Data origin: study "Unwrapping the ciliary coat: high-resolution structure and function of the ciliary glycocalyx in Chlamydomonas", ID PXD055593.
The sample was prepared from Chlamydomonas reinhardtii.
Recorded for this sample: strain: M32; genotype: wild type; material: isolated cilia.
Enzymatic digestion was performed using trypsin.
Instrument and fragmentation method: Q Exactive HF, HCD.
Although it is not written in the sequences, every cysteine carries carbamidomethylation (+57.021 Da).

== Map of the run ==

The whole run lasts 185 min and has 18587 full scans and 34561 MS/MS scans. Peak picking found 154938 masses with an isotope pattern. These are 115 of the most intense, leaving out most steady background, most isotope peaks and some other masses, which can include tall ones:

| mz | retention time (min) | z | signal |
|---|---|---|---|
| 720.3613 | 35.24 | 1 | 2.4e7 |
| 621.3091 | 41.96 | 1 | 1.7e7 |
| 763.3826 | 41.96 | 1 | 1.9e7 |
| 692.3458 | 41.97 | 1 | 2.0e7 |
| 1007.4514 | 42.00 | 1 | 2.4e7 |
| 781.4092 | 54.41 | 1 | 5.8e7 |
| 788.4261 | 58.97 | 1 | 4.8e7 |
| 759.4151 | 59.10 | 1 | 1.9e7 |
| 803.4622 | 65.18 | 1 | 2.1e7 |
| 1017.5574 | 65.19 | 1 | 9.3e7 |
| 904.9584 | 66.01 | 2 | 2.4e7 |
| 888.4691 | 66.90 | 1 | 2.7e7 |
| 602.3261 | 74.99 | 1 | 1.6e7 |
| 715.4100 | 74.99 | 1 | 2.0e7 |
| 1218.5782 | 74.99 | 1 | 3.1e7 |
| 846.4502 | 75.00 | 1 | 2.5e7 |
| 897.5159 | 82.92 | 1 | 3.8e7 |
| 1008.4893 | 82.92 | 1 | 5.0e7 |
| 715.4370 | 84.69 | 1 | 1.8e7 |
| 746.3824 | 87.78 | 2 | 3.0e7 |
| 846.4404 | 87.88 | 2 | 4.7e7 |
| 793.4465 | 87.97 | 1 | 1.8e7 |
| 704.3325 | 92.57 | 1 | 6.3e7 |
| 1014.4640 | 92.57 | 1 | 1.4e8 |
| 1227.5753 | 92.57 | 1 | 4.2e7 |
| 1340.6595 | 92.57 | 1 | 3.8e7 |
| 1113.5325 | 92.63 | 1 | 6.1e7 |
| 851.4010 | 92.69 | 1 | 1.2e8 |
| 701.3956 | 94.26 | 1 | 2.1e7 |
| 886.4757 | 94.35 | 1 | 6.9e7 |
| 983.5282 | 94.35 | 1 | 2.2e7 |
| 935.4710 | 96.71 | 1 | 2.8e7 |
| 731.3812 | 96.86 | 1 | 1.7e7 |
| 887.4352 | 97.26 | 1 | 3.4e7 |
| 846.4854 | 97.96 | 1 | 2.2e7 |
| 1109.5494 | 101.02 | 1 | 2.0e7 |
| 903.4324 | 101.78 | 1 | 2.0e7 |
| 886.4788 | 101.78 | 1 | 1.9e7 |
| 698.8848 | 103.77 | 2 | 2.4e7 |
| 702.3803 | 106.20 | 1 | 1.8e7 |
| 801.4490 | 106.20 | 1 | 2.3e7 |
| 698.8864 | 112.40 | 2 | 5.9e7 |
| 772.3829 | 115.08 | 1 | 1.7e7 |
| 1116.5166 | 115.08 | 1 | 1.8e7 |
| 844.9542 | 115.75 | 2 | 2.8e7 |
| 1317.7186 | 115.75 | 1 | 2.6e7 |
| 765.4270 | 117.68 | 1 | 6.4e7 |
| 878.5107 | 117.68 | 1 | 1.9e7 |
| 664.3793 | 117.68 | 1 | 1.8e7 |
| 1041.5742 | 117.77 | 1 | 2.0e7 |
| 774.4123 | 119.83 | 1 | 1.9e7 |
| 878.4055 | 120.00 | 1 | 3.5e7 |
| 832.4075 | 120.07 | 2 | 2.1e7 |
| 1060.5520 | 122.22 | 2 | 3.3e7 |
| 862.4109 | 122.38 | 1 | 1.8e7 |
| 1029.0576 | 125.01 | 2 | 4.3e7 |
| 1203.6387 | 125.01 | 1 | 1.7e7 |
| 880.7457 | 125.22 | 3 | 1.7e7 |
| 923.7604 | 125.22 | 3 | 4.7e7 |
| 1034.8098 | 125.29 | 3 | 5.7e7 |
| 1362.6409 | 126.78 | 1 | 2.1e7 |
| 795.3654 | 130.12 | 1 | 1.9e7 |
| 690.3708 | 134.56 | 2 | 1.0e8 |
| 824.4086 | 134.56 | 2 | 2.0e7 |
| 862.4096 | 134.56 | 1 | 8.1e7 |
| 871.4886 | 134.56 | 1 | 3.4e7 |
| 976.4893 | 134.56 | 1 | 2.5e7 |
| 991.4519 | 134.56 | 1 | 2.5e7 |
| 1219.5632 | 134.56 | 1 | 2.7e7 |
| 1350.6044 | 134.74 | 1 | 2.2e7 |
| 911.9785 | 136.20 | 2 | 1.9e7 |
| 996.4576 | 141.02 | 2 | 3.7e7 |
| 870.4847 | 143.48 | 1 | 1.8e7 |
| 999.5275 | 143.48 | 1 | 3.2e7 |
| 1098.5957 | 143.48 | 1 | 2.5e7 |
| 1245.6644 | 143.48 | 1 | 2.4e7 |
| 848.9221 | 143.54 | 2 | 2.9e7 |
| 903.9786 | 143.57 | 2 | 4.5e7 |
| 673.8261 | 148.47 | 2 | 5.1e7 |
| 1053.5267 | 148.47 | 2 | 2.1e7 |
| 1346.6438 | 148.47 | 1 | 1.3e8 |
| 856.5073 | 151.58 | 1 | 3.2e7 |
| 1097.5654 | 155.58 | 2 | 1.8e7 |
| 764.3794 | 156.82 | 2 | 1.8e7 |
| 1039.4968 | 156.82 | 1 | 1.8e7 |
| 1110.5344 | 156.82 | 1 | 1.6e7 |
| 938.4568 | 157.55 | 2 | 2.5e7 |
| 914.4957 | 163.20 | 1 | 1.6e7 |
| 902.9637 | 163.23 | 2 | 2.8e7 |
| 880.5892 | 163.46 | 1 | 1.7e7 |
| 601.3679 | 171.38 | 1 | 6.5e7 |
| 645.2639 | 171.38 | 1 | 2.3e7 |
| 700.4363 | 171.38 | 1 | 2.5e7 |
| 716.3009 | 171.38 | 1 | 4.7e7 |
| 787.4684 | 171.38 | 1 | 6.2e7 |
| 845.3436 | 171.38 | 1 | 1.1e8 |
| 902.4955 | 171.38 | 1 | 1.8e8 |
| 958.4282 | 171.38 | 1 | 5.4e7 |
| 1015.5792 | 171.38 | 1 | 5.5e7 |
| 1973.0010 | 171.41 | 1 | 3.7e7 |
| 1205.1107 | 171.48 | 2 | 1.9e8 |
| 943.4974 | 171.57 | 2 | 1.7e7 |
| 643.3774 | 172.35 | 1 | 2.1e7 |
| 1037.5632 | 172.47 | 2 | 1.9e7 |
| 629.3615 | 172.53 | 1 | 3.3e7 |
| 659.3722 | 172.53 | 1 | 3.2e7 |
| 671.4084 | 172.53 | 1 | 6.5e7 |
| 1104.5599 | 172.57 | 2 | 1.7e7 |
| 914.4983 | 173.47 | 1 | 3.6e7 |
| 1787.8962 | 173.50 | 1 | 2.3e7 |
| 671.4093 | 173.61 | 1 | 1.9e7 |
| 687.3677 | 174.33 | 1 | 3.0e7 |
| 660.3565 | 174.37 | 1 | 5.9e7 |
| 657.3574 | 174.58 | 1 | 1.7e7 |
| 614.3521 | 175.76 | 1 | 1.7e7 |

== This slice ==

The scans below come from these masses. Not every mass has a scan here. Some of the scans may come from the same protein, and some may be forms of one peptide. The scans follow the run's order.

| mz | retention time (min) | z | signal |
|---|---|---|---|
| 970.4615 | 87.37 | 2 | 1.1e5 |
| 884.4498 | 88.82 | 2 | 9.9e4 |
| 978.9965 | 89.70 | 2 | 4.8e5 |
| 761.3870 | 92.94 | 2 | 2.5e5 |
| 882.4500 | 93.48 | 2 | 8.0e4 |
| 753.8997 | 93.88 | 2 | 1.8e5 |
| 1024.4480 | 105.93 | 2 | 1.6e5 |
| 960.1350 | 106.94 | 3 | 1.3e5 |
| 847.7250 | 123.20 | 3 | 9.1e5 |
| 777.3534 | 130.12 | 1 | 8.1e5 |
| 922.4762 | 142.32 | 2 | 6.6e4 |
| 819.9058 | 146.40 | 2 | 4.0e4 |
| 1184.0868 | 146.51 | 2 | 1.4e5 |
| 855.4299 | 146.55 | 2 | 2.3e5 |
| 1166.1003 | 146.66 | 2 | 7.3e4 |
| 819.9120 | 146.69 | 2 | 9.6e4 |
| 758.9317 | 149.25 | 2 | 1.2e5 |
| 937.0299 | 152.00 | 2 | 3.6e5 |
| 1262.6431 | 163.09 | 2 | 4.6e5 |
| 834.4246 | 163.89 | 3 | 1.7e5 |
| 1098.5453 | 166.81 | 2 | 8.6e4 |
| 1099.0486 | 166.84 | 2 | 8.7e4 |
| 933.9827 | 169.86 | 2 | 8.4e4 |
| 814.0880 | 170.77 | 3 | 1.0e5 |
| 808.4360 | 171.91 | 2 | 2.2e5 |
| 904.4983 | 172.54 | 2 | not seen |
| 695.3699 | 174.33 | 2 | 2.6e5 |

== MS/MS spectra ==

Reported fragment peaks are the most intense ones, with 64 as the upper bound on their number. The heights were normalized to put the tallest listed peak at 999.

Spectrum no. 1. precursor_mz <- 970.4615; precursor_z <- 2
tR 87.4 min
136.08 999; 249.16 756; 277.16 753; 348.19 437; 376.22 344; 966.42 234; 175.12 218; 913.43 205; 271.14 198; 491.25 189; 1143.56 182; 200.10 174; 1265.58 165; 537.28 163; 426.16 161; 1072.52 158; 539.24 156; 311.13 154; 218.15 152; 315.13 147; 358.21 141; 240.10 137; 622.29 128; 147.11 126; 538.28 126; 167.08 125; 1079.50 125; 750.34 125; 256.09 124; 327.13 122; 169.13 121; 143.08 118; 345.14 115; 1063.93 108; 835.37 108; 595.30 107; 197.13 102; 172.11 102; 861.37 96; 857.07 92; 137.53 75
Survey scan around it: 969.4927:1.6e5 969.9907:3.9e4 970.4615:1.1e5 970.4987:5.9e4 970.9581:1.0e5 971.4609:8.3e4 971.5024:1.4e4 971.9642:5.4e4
Leading candidate: YLAAQQADLSEQMDGTAK
ID confidence: 0.99
Source protein: Ammonium transporter (Q8LRM4)
Labelled peaks:
136.08	imm. Y
143.08	int(AA)
147.11	y1
172.11	int(AQ-CO)
200.10	int(AQ)
218.15	y2
249.16	a2
271.14	int(AAQ)
277.16	b2
315.13	int(QAD)
327.13	int(SEQ-H2O)
345.14	int(SEQ)
348.19	b3
358.21	y4-H2O
376.22	y4
491.25	y5
622.29	y6
750.34	y7
861.37	y8-H2O
966.42	y9
1079.50	y10
1265.58	y12

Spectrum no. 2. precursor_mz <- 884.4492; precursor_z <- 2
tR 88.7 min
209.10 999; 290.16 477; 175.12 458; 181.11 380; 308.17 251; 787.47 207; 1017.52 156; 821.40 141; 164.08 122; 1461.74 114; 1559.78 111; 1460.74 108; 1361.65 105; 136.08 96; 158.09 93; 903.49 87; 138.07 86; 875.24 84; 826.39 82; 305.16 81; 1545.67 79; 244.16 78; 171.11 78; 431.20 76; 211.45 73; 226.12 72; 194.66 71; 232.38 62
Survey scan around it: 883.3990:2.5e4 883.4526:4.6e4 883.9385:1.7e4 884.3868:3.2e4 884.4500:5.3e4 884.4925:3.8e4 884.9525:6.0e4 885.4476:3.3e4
Leading candidate: HAVVGTADDDTLLVGER
ID confidence: 0.90
Source protein: PhoD-like phosphatase domain-containing protein (CHLRE_01g045150v5, A0A2K3E7N7)
Labelled peaks:
158.09	y1-NH3
171.11	int(AV)
175.12	y1
181.11	a2
209.10	b2
290.16	b3-H2O
308.17	b3
787.47	y7
1017.52	y9
1361.65	y13
1460.74	y14
1461.74	y14 isotope
1559.78	y15

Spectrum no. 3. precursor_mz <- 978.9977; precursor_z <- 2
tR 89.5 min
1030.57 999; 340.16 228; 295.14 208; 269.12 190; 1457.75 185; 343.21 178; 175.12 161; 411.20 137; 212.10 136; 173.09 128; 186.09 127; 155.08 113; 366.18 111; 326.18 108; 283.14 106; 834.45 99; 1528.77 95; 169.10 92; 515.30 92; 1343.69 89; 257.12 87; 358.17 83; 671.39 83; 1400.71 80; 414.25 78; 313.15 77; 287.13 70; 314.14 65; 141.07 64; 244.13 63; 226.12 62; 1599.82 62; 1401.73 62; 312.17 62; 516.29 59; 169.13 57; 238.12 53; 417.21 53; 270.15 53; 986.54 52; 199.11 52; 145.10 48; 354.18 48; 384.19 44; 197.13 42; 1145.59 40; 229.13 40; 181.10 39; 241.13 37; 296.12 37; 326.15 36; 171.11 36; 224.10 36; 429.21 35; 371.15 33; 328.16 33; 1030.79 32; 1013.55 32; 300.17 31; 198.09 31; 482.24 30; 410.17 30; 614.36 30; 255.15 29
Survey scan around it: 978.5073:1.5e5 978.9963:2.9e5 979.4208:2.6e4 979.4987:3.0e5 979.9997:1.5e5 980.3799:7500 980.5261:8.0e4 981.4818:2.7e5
Leading candidate: GGATAAAGGPTDPVYGVTAPAR
ID confidence: 0.99
Source protein: Radial spoke protein 10 (CHLRE_16g690450v5, A0A2K3CU78)
Labelled peaks:
145.10	int(AT-CO)
155.08	int(GP)
169.10	int(AP)
169.13	int(PV-CO)
171.11	int(PT-CO)
173.09	int(AT)
175.12	y1
181.10	int(PT-H2O)
186.09	b3
197.13	int(PV)
199.11	int(PT)
212.10	int(GGP)
226.12	int(ATA-H2O)
229.13	y2-NH3
244.13	int(ATA)
257.12	int(AAGG)
269.12	b4-H2O
270.15	int(TAP)
283.14	int(AGGP)
287.13	b4
313.15	int(GGPT)
326.18	y3-NH3
340.16	b5-H2O
343.21	y3
358.17	b5
371.15	int(GPTD)
411.20	b6-H2O
414.25	y4
417.21	int(PVYG)
429.21	b6
482.24	b7-H2O
515.30	y5
614.36	y6
671.39	y7
834.45	y8
1013.55	y10-NH3
1030.57	y10
1145.59	y11
1343.69	y13
1400.71	y14
1457.75	y15
1528.77	y16
1599.82	y17

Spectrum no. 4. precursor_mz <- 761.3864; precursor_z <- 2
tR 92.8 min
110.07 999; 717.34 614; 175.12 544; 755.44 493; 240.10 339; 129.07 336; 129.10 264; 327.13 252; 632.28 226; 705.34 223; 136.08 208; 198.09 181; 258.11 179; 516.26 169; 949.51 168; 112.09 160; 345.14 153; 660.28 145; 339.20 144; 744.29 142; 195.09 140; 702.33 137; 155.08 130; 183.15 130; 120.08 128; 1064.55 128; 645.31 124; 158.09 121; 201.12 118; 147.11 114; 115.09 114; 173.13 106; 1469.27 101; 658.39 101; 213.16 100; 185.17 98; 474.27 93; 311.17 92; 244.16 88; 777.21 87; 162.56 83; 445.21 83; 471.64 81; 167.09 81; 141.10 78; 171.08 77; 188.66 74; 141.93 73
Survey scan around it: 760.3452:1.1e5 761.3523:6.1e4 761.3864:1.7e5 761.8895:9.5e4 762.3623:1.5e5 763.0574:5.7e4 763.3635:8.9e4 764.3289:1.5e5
Leading candidate: (ac)-SQSIDGHPLAGIER
ID confidence: 0.98
Source protein: Uncharacterized protein (CHLRE_03g180900v5, A0A2K3DXR2)
Labelled peaks:
110.07	imm. H
112.09	imm. R-NH3
129.07	int(AG)
158.09	y1-NH3
167.09	int(GH-CO)
173.13	int(SI-CO)
175.12	y1
195.09	int(GH)
201.12	int(SI)
240.10	b2-H2O
258.11	b2
327.13	b3-H2O
339.20	int(PLAG)
345.14	b3
474.27	y4
658.39	y6
755.44	y7
949.51	y9
1064.55	y10

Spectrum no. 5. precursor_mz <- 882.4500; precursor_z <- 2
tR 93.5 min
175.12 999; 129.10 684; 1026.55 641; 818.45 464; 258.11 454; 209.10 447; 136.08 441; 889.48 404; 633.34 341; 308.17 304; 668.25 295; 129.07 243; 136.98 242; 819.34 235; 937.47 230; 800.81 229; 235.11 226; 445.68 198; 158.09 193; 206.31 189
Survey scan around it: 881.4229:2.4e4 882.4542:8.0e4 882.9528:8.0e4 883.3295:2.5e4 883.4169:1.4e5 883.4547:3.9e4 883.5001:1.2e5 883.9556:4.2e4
Leading candidate: AGEFYAVHAGKPFVDR
ID confidence: 0.90
Source protein: Nucleoside diphosphate kinase (CHLRE_12g558700v5, A8JGW5)
Labelled peaks:
129.07	b2
136.08	imm. Y
158.09	y1-NH3
175.12	y1
209.10	int(HA)
258.11	b3
308.17	int(AVH)
633.34	y5
818.45	y7
889.48	y8
1026.55	y9

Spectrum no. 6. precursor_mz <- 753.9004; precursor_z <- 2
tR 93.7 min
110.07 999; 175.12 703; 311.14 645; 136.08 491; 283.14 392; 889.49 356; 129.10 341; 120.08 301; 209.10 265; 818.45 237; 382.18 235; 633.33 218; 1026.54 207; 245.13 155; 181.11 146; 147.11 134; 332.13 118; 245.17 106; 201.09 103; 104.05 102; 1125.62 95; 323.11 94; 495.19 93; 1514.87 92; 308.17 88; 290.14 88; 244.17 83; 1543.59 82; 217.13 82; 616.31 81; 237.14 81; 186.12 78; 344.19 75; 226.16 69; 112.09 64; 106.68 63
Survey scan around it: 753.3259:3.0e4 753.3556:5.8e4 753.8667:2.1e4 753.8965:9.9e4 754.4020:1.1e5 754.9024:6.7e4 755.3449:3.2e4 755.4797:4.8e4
Relative to scan 5, this peptide measures about 257.10 Da lighter. Shared peaks include that scan's y1, y5, y7, y8 and y9.
Leading candidate: FYAVHAGKPFVDR
ID confidence: 0.99
Source protein: Nucleoside diphosphate kinase (CHLRE_12g558700v5, A8JGW5)
Labelled peaks:
110.07	imm. H
112.09	imm. R-NH3
120.08	imm. F
136.08	imm. Y
175.12	y1
181.11	int(HA-CO)
186.12	int(GK)
209.10	int(HA)
217.13	int(PF-CO)
237.14	int(VH)
245.13	int(PF)
283.14	a2
290.14	y2
308.17	int(AVH)
311.14	b2
344.19	int(PFV)
382.18	b3
616.31	y5-NH3
633.33	y5
818.45	y7
889.49	y8
1026.54	y9
1125.62	y10

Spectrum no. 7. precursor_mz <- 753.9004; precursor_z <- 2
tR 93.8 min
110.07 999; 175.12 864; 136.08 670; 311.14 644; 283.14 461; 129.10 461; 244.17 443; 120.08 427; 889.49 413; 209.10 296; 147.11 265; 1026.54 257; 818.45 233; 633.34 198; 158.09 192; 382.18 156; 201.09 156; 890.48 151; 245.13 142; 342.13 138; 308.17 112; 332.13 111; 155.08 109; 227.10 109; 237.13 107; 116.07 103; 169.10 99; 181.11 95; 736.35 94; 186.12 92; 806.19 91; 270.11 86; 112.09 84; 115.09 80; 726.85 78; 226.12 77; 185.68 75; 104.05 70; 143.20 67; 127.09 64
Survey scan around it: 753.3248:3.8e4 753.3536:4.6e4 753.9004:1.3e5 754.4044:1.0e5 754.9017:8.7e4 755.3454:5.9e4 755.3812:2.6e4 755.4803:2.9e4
The same precursor as scan 6 and at about the same time. Shared peaks include that scan's b2, b3, y1, y5, y7, y8 and y9.
Leading candidate: FYAVHAGKPFVDR
ID confidence: 0.99
Source protein: Nucleoside diphosphate kinase (CHLRE_12g558700v5, A8JGW5)
Labelled peaks:
110.07	imm. H
112.09	imm. R-NH3
120.08	imm. F
136.08	imm. Y
158.09	y1-NH3
175.12	y1
181.11	int(HA-CO)
186.12	int(GK)
209.10	int(HA)
237.13	int(VH)
245.13	int(PF)
283.14	a2
308.17	int(AVH)
311.14	b2
382.18	b3
633.34	y5
818.45	y7
889.49	y8
1026.54	y9

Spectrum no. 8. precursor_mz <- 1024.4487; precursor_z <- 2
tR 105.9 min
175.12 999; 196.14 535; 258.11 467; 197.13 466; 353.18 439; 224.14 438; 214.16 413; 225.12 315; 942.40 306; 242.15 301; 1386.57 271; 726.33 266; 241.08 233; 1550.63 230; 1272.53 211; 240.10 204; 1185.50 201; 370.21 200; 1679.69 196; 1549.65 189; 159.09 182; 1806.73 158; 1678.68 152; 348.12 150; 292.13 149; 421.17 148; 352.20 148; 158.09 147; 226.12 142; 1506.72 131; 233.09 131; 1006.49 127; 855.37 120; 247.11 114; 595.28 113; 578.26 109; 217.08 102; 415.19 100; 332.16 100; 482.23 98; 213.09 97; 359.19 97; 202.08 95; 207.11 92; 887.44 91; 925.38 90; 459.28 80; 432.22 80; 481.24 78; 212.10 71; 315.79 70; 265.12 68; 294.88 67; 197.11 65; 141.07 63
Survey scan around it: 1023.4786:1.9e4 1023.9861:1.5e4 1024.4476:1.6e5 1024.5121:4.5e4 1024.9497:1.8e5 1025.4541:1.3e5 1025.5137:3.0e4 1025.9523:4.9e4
Leading candidate: QLQEYNSGWSEMYQER
ID confidence: 0.99
Source protein: Dynein regulatory complex protein 10 (DRC10, A8J0N6)
Labelled peaks:
158.09	y1-NH3
159.09	imm. W
175.12	y1
202.08	int(NS)
214.16	a2
217.08	int(SE)
224.14	b2-H2O
225.12	b2-NH3
240.10	int(QE-H2O)
242.15	b2
258.11	int(QE)
292.13	int(YQ)
348.12	int(SEM)
352.20	b3-H2O
353.18	b3-NH3
370.21	b3
415.19	y3-NH3
421.17	int(QEY)
432.22	y3
481.24	b4-H2O
578.26	y4-NH3
595.28	y4
726.33	y5
855.37	y6
942.40	y7
1185.50	y9
1272.53	y10
1386.57	y11
1549.65	y12
1678.68	y13
1679.69	y13 isotope
1806.73	y14

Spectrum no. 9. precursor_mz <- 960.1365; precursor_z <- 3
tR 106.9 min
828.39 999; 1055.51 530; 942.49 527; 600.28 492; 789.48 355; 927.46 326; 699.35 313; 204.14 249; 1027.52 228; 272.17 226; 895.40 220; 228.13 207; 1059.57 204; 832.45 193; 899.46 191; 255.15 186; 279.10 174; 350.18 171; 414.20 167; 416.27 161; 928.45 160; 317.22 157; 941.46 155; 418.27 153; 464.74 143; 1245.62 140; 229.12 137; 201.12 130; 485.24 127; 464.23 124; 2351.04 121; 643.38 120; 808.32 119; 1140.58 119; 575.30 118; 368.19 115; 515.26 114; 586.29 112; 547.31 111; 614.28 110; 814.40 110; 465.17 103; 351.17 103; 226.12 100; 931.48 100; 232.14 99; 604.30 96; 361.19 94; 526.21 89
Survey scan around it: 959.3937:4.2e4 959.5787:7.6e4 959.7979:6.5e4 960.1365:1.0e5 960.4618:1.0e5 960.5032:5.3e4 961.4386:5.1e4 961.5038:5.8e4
Leading candidate: RAEQDVEVQIGEYDADVGAKEEELGK selected as M+1
ID confidence: 0.90
Source protein: Dynein regulatory complex protein 10 (DRC10, A8J0N6)
Labelled peaks:
201.12	int(VE-CO)
204.14	y2
228.13	int(VQ)
229.12	int(VE)
279.10	int(YD)
317.22	y3
350.18	b6^2+
464.23	b8^2+
464.74	b8^2+ isotope
485.24	b4
575.30	y5
600.28	b5
604.30	b11-H2O^2+
699.35	b6
828.39	b7
832.45	y7
899.46	a8
927.46	b8
942.49	y9-H2O
1027.52	a9
1055.51	b9
1059.57	y10
1245.62	y12

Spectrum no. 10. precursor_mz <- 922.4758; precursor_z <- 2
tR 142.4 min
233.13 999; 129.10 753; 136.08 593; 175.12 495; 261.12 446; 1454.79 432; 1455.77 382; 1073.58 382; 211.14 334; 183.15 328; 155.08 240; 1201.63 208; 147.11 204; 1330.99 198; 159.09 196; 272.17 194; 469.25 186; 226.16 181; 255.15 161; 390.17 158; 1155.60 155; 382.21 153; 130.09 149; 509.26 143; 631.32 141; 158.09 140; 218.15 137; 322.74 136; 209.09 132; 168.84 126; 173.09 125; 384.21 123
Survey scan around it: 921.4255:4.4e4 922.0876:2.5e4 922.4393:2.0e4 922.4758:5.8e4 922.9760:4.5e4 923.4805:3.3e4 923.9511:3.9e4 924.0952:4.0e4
Leading candidate: PYEPGVQSWELIAQAR
ID confidence: 0.85
Source protein: Cyclic nucleotide-binding domain-containing protein (CHLRE_07g354650v5, A0A2K3DLJ1)
Labelled peaks:
136.08	imm. Y
155.08	int(PG)
158.09	y1-NH3
159.09	imm. W
175.12	y1
233.13	a2
261.12	b2
390.17	b3
1073.58	y9
1201.63	y10
1454.79	y13

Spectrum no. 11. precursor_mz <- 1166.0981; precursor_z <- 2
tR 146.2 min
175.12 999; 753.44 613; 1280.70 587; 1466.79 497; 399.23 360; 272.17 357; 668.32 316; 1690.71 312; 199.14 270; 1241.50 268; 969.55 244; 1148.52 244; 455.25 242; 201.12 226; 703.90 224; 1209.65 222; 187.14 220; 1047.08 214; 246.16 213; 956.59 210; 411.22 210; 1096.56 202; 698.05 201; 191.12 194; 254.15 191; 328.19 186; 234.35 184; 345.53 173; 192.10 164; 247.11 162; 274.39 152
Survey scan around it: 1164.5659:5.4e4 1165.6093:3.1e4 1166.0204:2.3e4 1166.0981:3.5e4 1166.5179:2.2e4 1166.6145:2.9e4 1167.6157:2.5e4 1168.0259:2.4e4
Leading candidate: YTIGDSDISVALEVDGATHIVR
ID confidence: 0.90
Source protein: Uncharacterized protein (CHLRE_06g283100v5, A8J250)
Labelled peaks:
175.12	y1
247.11	b2-H2O
753.44	y7
1096.56	y10
1209.65	y11
1280.70	y12
1466.79	y14

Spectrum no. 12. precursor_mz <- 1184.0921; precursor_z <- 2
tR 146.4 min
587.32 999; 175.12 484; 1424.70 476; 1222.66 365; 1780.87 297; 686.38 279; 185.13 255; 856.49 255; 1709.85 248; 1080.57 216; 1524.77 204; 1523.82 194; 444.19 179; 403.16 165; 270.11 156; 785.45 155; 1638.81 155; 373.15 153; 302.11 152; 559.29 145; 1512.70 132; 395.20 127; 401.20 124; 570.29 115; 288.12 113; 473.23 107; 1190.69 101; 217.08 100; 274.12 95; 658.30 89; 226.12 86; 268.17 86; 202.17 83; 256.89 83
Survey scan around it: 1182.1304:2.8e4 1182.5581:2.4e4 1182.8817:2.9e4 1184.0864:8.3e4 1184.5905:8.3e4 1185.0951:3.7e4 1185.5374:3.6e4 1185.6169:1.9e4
Leading candidate: IATDWAADVSDAASHAVVPLSDR
ID confidence: 0.99
Source protein: Radial spoke protein 10 (CHLRE_16g690450v5, A0A2K3CU78)
Labelled peaks:
175.12	y1
185.13	b2
217.08	int(TD)
268.17	b3-H2O
270.11	int(ATD-H2O)
274.12	int(DW-CO)
288.12	int(ATD)
302.11	int(DW)
373.15	int(DWA)
401.20	b4
403.16	int(TDW)
444.19	int(DWAA)
473.23	y4-NH3
570.29	y5-NH3
587.32	y5
686.38	y6
785.45	y7
856.49	y8
1080.57	y10
1222.66	y12
1424.70	y14
1638.81	y16
1709.85	y17
1780.87	b18

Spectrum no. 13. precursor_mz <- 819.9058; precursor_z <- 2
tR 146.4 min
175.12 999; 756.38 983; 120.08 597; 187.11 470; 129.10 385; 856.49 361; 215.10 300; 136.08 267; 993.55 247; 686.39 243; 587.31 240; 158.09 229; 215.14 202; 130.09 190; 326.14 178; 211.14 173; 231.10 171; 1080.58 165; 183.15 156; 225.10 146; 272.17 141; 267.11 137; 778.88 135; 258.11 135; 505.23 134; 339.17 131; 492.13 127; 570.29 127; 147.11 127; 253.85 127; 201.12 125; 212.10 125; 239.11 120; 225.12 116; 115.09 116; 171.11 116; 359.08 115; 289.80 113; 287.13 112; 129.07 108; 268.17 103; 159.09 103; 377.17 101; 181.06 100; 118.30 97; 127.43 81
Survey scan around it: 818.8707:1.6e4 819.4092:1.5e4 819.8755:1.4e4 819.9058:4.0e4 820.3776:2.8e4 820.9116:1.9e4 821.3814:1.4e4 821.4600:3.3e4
Relative to scan 12, the neutral mass is about 728.37 Da lighter. The peaks in common include scan 12's y1, y5, y6, y8 and y10.
Leading candidate: DVSDAASHAVVPLSDR
ID confidence: 0.99
Source protein: Radial spoke protein 10 (CHLRE_16g690450v5, A0A2K3CU78)
Labelled peaks:
158.09	y1-NH3
175.12	y1
187.11	a2
215.10	b2
258.11	int(DAA)
377.17	y3
570.29	y5-NH3
587.31	y5
686.39	y6
856.49	y8
993.55	y9
1080.58	y10

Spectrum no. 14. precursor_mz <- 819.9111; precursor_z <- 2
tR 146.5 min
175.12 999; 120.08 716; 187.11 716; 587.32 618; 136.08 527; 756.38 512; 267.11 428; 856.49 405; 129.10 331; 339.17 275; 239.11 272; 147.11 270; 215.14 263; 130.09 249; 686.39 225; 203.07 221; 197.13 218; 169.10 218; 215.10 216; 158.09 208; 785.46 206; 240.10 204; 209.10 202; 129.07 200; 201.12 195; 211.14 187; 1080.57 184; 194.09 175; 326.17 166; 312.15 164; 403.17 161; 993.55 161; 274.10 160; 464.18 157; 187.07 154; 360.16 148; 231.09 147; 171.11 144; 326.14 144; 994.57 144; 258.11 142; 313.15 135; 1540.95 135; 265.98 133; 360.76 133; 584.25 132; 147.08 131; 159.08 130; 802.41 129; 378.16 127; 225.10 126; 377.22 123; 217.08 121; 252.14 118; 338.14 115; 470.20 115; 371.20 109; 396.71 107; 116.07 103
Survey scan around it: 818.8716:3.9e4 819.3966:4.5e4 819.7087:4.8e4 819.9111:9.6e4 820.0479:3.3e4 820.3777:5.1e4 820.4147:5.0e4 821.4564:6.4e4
The same precursor as scan 13 and at about the same time. Recurring here: that scan's b2, y1, y5, y6, y8, y9 and y10.
Leading candidate: DVSDAASHAVVPLSDR
ID confidence: 0.99
Source protein: Radial spoke protein 10 (CHLRE_16g690450v5, A0A2K3CU78)
Labelled peaks:
158.09	y1-NH3
175.12	y1
187.11	a2
215.10	b2
258.11	int(DAA)
274.10	int(SDA)
360.16	y3-NH3
587.32	y5
686.39	y6
785.46	y7
856.49	y8
993.55	y9
1080.57	y10

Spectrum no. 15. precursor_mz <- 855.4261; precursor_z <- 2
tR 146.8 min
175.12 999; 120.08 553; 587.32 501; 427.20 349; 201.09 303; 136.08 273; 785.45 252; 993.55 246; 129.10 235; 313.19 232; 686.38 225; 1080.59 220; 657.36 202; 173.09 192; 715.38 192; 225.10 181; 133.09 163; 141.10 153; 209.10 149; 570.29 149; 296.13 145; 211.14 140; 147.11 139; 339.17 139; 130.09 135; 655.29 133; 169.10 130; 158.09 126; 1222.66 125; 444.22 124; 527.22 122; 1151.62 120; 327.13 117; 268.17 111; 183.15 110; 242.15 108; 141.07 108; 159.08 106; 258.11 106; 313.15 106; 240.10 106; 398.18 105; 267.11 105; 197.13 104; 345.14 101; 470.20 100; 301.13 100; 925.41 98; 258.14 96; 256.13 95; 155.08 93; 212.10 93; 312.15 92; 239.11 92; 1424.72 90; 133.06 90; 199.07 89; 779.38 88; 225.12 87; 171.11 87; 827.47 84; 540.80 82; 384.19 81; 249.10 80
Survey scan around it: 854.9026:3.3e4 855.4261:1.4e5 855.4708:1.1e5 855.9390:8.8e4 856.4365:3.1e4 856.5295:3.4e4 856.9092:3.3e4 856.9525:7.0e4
Relative to scan 14, the neutral mass is about 71.03 Da heavier. The peaks in common include that scan's y1, y5, y6, y7, y9 and y10.
Leading candidate: ADVSDAASHAVVPLSDR
ID confidence: 0.99
Source protein: Radial spoke protein 10 (CHLRE_16g690450v5, A0A2K3CU78)
Labelled peaks:
158.09	y1-NH3
159.08	a2
175.12	y1
258.11	int(DAA)
258.14	a3
296.13	int(ASH)
345.14	int(SDAA)
470.20	b5-H2O
540.80	y10^2+
570.29	y5-NH3
587.32	y5
686.38	y6
785.45	y7
925.41	b10
993.55	y9
1080.59	y10
1151.62	y11
1222.66	y12
1424.72	y14

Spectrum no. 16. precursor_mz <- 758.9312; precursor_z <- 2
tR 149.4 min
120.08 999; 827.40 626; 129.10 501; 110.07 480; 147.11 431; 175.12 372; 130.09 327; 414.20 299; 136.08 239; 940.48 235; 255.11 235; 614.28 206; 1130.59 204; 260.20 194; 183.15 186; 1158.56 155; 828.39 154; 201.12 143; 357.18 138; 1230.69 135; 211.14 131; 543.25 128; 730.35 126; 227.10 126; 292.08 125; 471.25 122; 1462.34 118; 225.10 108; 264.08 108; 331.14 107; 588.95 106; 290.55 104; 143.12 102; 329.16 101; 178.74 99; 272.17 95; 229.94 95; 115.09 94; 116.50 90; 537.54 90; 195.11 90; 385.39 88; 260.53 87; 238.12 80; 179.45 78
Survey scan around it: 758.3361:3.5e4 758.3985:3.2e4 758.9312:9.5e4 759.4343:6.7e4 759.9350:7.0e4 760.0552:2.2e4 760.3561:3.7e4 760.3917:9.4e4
Leading candidate: RGDVDAVNIFAVLK
ID confidence: 0.99
Source protein: Nudix hydrolase domain-containing protein (CHLRE_16g658075v5, A0A2K3CTD0)
Labelled peaks:
120.08	imm. F
129.10	y1-H2O
130.09	y1-NH3
147.11	y1
260.20	y2
329.16	b3
357.18	b7^2+
414.20	b8^2+
543.25	b5
614.28	b6
827.40	b8
940.48	b9

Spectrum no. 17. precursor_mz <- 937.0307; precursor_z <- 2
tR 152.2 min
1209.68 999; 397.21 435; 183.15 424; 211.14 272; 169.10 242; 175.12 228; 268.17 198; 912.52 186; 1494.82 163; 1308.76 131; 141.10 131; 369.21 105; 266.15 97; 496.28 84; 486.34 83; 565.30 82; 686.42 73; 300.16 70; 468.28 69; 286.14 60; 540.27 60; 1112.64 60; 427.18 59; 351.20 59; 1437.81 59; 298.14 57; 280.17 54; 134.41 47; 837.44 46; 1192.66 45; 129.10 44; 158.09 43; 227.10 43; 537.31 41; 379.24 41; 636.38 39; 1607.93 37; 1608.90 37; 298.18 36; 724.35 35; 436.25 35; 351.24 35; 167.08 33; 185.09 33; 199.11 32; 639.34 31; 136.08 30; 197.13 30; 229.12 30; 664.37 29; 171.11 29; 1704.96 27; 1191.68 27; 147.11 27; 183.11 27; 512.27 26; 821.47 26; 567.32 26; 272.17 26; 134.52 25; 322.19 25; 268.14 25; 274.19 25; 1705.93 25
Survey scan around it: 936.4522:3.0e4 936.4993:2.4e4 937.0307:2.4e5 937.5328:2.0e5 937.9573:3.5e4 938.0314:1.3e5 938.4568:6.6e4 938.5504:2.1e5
Leading candidate: PAPLGEVPSLPEAEIVVR
ID confidence: 0.99
Source protein: EF-hand domain-containing protein (CHLRE_14g609202v5, A0A2K3CX80)
Labelled peaks:
141.10	a2
158.09	y1-NH3
167.08	int(PS-H2O)
169.10	b2
171.11	int(LG)
175.12	y1
183.15	int(PL-CO)
185.09	int(PS)
197.13	int(VP)
199.11	int(PE-CO)
211.14	int(PL)
227.10	int(PE)
229.12	int(EV)
266.15	b3
268.17	int(PLG)
274.19	y2
280.17	int(PSL-H2O)
286.14	int(GEV)
298.14	int(PEA)
298.18	int(PSL)
300.16	int(LGE)
351.24	a4
379.24	b4
397.21	int(PLGE)
427.18	int(PEAE)
436.25	b5
486.34	y4
496.28	int(PLGEV)
537.31	a6
540.27	int(PEAEI)
565.30	b6
636.38	a7
639.34	int(PEAEIV)
664.37	b7
686.42	y6
912.52	y8
1112.64	y10
1191.68	y11-H2O
1192.66	y11-NH3
1209.68	y11
1308.76	y12
1437.81	y13
1494.82	y14
1607.93	y15
1704.96	y16

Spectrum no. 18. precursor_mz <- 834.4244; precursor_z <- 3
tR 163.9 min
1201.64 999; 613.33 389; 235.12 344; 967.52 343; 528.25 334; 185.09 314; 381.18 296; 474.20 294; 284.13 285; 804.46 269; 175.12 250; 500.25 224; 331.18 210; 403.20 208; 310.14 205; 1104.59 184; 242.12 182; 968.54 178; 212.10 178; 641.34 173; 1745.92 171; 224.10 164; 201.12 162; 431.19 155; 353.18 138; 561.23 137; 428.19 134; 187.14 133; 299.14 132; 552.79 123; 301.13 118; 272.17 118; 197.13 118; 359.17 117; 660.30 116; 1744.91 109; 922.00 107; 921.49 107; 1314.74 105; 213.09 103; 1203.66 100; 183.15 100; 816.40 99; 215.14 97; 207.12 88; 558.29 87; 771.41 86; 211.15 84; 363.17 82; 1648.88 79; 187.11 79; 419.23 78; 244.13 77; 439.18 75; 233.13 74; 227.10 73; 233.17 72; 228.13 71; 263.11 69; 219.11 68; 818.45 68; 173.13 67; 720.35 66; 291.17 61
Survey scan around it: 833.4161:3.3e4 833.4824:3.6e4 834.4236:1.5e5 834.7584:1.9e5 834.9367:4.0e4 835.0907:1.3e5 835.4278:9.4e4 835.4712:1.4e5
Leading candidate: SPGGFDVPPDAFLPHYSLASLGTR
ID confidence: 0.99
Source protein: PhoD-like phosphatase domain-containing protein (CHLRE_01g045150v5, A0A2K3E7N7)
Labelled peaks:
175.12	y1
185.09	b2
212.10	int(PGG)
224.10	b3-H2O
242.12	b3
284.13	int(PDA)
299.14	b4
310.14	int(PPD)
359.17	int(PGGF)
381.18	int(PPDA)
428.19	b5-H2O
431.19	int(PDAF)
474.20	int(PGGFD)
528.25	int(PPDAF)
552.79	y10^2+
561.23	b6
641.34	int(PPDAFL)
660.30	b7
804.46	y8
921.49	y17^2+
967.52	y9
1104.59	y10
1201.64	y11
1314.74	y12
1744.91	y16
1745.92	y16 isotope

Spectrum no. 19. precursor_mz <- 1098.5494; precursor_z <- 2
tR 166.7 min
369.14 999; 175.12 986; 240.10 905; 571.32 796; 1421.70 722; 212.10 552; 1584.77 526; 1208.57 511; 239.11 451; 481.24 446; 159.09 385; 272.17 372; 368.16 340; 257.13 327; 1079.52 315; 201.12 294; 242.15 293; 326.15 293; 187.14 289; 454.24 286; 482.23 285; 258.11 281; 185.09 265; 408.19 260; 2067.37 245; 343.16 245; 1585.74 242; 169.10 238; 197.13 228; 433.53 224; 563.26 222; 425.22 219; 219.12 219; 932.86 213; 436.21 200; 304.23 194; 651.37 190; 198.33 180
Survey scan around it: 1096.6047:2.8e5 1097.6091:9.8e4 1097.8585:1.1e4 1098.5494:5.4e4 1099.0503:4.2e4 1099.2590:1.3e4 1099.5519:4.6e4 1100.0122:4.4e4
Leading candidate: QQELLYNVEFQLQQMER
ID confidence: 0.90
Source protein: Flagellar-associated protein 59 (FAP59, A0A0A1H1F6)
Labelled peaks:
175.12	y1
239.11	b2-H2O
240.10	b2-NH3
242.15	int(QL)
257.13	b2
258.11	int(QE)
343.16	int(NVE)
368.16	b3-H2O
369.14	b3-NH3
481.24	b4-H2O
482.23	b4-NH3
563.26	y4
1079.52	y8
1208.57	y9
1421.70	y11
1584.77	y12

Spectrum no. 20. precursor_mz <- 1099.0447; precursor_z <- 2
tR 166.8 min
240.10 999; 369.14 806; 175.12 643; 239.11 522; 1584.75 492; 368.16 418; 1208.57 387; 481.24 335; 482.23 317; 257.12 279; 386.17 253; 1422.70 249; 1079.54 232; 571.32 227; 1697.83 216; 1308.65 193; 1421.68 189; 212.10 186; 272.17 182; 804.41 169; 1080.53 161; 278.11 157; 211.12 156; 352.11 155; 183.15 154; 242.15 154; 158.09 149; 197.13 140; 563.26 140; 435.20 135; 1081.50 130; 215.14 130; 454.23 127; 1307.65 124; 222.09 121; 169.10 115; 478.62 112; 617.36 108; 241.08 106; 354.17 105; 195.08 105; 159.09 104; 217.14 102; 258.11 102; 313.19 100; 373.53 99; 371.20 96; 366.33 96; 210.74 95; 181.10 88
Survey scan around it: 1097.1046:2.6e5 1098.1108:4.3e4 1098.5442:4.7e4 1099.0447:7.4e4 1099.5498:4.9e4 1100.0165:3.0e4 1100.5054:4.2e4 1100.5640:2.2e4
Leading candidate: QQELLYNVEFQLQQMER selected as M+1
ID confidence: 0.99
Source protein: Flagellar-associated protein 59 (FAP59, A0A0A1H1F6)
Labelled peaks:
158.09	y1-NH3
175.12	y1
239.11	b2-H2O
240.10	b2-NH3
242.15	int(QL)
257.12	b2
258.11	int(QE)
278.11	int(YN)
368.16	b3-H2O
369.14	b3-NH3
386.17	b3
435.20	y3
481.24	b4-H2O
482.23	b4-NH3
563.26	y4
804.41	y6
1079.54	y8
1208.57	y9
1307.65	y10
1308.65	y10 isotope
1421.68	y11
1584.75	y12
1697.83	y13

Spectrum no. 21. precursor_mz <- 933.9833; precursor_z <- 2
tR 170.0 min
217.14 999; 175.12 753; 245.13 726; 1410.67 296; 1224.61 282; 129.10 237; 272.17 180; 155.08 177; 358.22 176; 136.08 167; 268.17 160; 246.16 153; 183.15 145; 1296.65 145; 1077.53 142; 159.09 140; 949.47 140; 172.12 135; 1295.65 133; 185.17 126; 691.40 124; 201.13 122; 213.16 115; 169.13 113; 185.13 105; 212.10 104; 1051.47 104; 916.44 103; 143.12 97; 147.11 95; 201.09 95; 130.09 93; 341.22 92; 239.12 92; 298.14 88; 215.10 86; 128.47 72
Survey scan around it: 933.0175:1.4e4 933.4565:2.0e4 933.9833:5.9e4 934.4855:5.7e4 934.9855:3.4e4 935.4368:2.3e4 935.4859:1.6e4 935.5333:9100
Leading candidate: MLLVDAFQEEAFVAGAR
ID confidence: 0.99
Source protein: cGMP-dependent protein kinase (CHLRE_12g493250v5, A8JDQ7)
Labelled peaks:
175.12	y1
185.17	int(LV-CO)
201.09	int(EA)
213.16	int(LV)
215.10	int(VD)
217.14	a2
245.13	b2
246.16	y2
358.22	b3
691.40	y7
949.47	y9
1077.53	y10
1224.61	y11
1295.65	y12
1296.65	y12 isotope
1410.67	y13

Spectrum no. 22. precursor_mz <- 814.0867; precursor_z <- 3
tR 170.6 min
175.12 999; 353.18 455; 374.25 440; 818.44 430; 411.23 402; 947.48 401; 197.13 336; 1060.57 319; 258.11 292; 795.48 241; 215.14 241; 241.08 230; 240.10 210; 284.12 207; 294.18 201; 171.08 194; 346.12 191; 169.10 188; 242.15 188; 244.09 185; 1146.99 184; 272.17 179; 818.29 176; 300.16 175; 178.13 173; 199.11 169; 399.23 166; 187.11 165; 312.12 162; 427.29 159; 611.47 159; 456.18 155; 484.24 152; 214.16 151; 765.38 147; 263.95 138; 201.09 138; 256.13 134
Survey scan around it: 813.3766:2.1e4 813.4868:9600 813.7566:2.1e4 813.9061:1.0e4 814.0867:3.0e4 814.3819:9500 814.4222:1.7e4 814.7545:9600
Leading candidate: unidentified

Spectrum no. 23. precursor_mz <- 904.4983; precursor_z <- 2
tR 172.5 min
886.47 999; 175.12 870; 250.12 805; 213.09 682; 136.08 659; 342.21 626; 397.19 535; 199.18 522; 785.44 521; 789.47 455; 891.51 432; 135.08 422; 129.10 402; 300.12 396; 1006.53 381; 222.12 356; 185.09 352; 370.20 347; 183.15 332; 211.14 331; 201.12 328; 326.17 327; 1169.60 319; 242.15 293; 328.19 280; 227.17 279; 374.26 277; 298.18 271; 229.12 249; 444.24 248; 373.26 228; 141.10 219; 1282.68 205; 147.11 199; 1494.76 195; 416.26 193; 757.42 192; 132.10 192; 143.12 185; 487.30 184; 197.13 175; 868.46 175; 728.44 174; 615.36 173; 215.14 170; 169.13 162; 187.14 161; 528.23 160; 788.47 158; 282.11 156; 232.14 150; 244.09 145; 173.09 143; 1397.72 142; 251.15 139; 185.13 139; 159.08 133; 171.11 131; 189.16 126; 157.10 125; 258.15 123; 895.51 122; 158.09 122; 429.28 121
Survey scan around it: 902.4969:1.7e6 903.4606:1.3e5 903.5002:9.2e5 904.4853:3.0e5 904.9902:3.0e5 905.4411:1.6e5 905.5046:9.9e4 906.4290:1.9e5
Leading candidate: LLSPDLYDYLQAAIGR
ID confidence: 0.90
Source protein: Uncharacterized protein (CHLRE_07g342200v5, A8ITN7)
Labelled peaks:
136.08	imm. Y
158.09	y1-NH3
175.12	y1
199.18	a2
227.17	b2
232.14	y2
242.15	int(AIG)
282.11	int(SPD-H2O)
298.18	int(LSP)
300.12	int(SPD)
326.17	int(PDL)
416.26	y4
487.30	y5
615.36	y6
728.44	y7
891.51	y8
1006.53	y9
1169.60	y10
1282.68	y11
1397.72	y12
1494.76	y13

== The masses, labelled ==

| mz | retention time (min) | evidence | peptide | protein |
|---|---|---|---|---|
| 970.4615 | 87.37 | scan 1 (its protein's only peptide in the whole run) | YLAAQQADLSEQMDGTAK | Ammonium transporter (Q8LRM4) (rests on one peptide) |
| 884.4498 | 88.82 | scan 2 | HAVVGTADDDTLLVGER | PhoD-like phosphatase domain-containing protein (A0A2K3E7N7) |
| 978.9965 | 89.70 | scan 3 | GGATAAAGGPTDPVYGVTAPAR | Radial spoke protein 10 (A0A2K3CU78) |
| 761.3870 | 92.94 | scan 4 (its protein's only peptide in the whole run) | (ac)-SQSIDGHPLAGIER | Uncharacterized protein (A0A2K3DXR2) (rests on one peptide) |
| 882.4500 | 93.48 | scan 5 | AGEFYAVHAGKPFVDR | Nucleoside diphosphate kinase (A8JGW5) |
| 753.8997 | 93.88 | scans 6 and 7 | FYAVHAGKPFVDR | Nucleoside diphosphate kinase (A8JGW5) |
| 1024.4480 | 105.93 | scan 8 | QLQEYNSGWSEMYQER | DRC10 |
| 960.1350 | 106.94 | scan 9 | RAEQDVEVQIGEYDADVGAKEEELGK selected as M+1 | DRC10 |
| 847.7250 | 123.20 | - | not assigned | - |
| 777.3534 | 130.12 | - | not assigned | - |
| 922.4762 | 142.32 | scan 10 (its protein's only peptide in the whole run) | PYEPGVQSWELIAQAR | Cyclic nucleotide-binding domain-containing protein (A0A2K3DLJ1) (rests on one peptide) |
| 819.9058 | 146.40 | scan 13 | DVSDAASHAVVPLSDR | Radial spoke protein 10 (A0A2K3CU78) |
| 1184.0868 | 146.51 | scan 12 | IATDWAADVSDAASHAVVPLSDR | Radial spoke protein 10 (A0A2K3CU78) |
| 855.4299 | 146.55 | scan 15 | ADVSDAASHAVVPLSDR | Radial spoke protein 10 (A0A2K3CU78) |
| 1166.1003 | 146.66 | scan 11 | YTIGDSDISVALEVDGATHIVR | Uncharacterized protein (A8J250) |
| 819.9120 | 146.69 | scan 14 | DVSDAASHAVVPLSDR | Radial spoke protein 10 (A0A2K3CU78) |
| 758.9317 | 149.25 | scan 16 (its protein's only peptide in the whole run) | RGDVDAVNIFAVLK | Nudix hydrolase domain-containing protein (A0A2K3CTD0) (rests on one peptide) |
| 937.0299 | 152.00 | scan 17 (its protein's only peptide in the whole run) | PAPLGEVPSLPEAEIVVR | EF-hand domain-containing protein (A0A2K3CX80) (rests on one peptide) |
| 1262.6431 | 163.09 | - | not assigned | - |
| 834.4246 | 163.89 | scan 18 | SPGGFDVPPDAFLPHYSLASLGTR | PhoD-like phosphatase domain-containing protein (A0A2K3E7N7) |
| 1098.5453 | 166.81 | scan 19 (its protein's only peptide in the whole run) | QQELLYNVEFQLQQMER | FAP59 (rests on one peptide) |
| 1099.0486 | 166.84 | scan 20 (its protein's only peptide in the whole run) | QQELLYNVEFQLQQMER selected as M+1 | FAP59 (rests on one peptide) |
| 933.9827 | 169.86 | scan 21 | MLLVDAFQEEAFVAGAR | cGMP-dependent protein kinase (A8JDQ7) |
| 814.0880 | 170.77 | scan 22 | not assigned | - |
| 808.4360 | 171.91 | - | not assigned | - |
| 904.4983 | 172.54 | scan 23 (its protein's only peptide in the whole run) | LLSPDLYDYLQAAIGR | Uncharacterized protein (A8ITN7) (rests on one peptide) |
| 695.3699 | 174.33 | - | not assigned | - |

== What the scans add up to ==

- Scans 2 and 18: 2 peptides of PhoD-like phosphatase domain-containing protein (CHLRE_01g045150v5, A0A2K3E7N7). These scans cover residues 8-31 and 555-571 of its 634 residues.
- Scans 3, 12, 13, 14 and 15: 4 peptides of Radial spoke protein 10 (CHLRE_16g690450v5, A0A2K3CU78). These scans cover residues 530-551 and 647-669 of its 761 residues.
- Scans 5, 6 and 7: 2 peptides of Nucleoside diphosphate kinase (CHLRE_12g558700v5, A8JGW5). These scans cover residues 133-148 of its 380 residues.
- Scans 8 and 9: 2 peptides of Dynein regulatory complex protein 10 (DRC10, A8J0N6). These scans cover residues 244-269 and 280-295 of its 356 residues.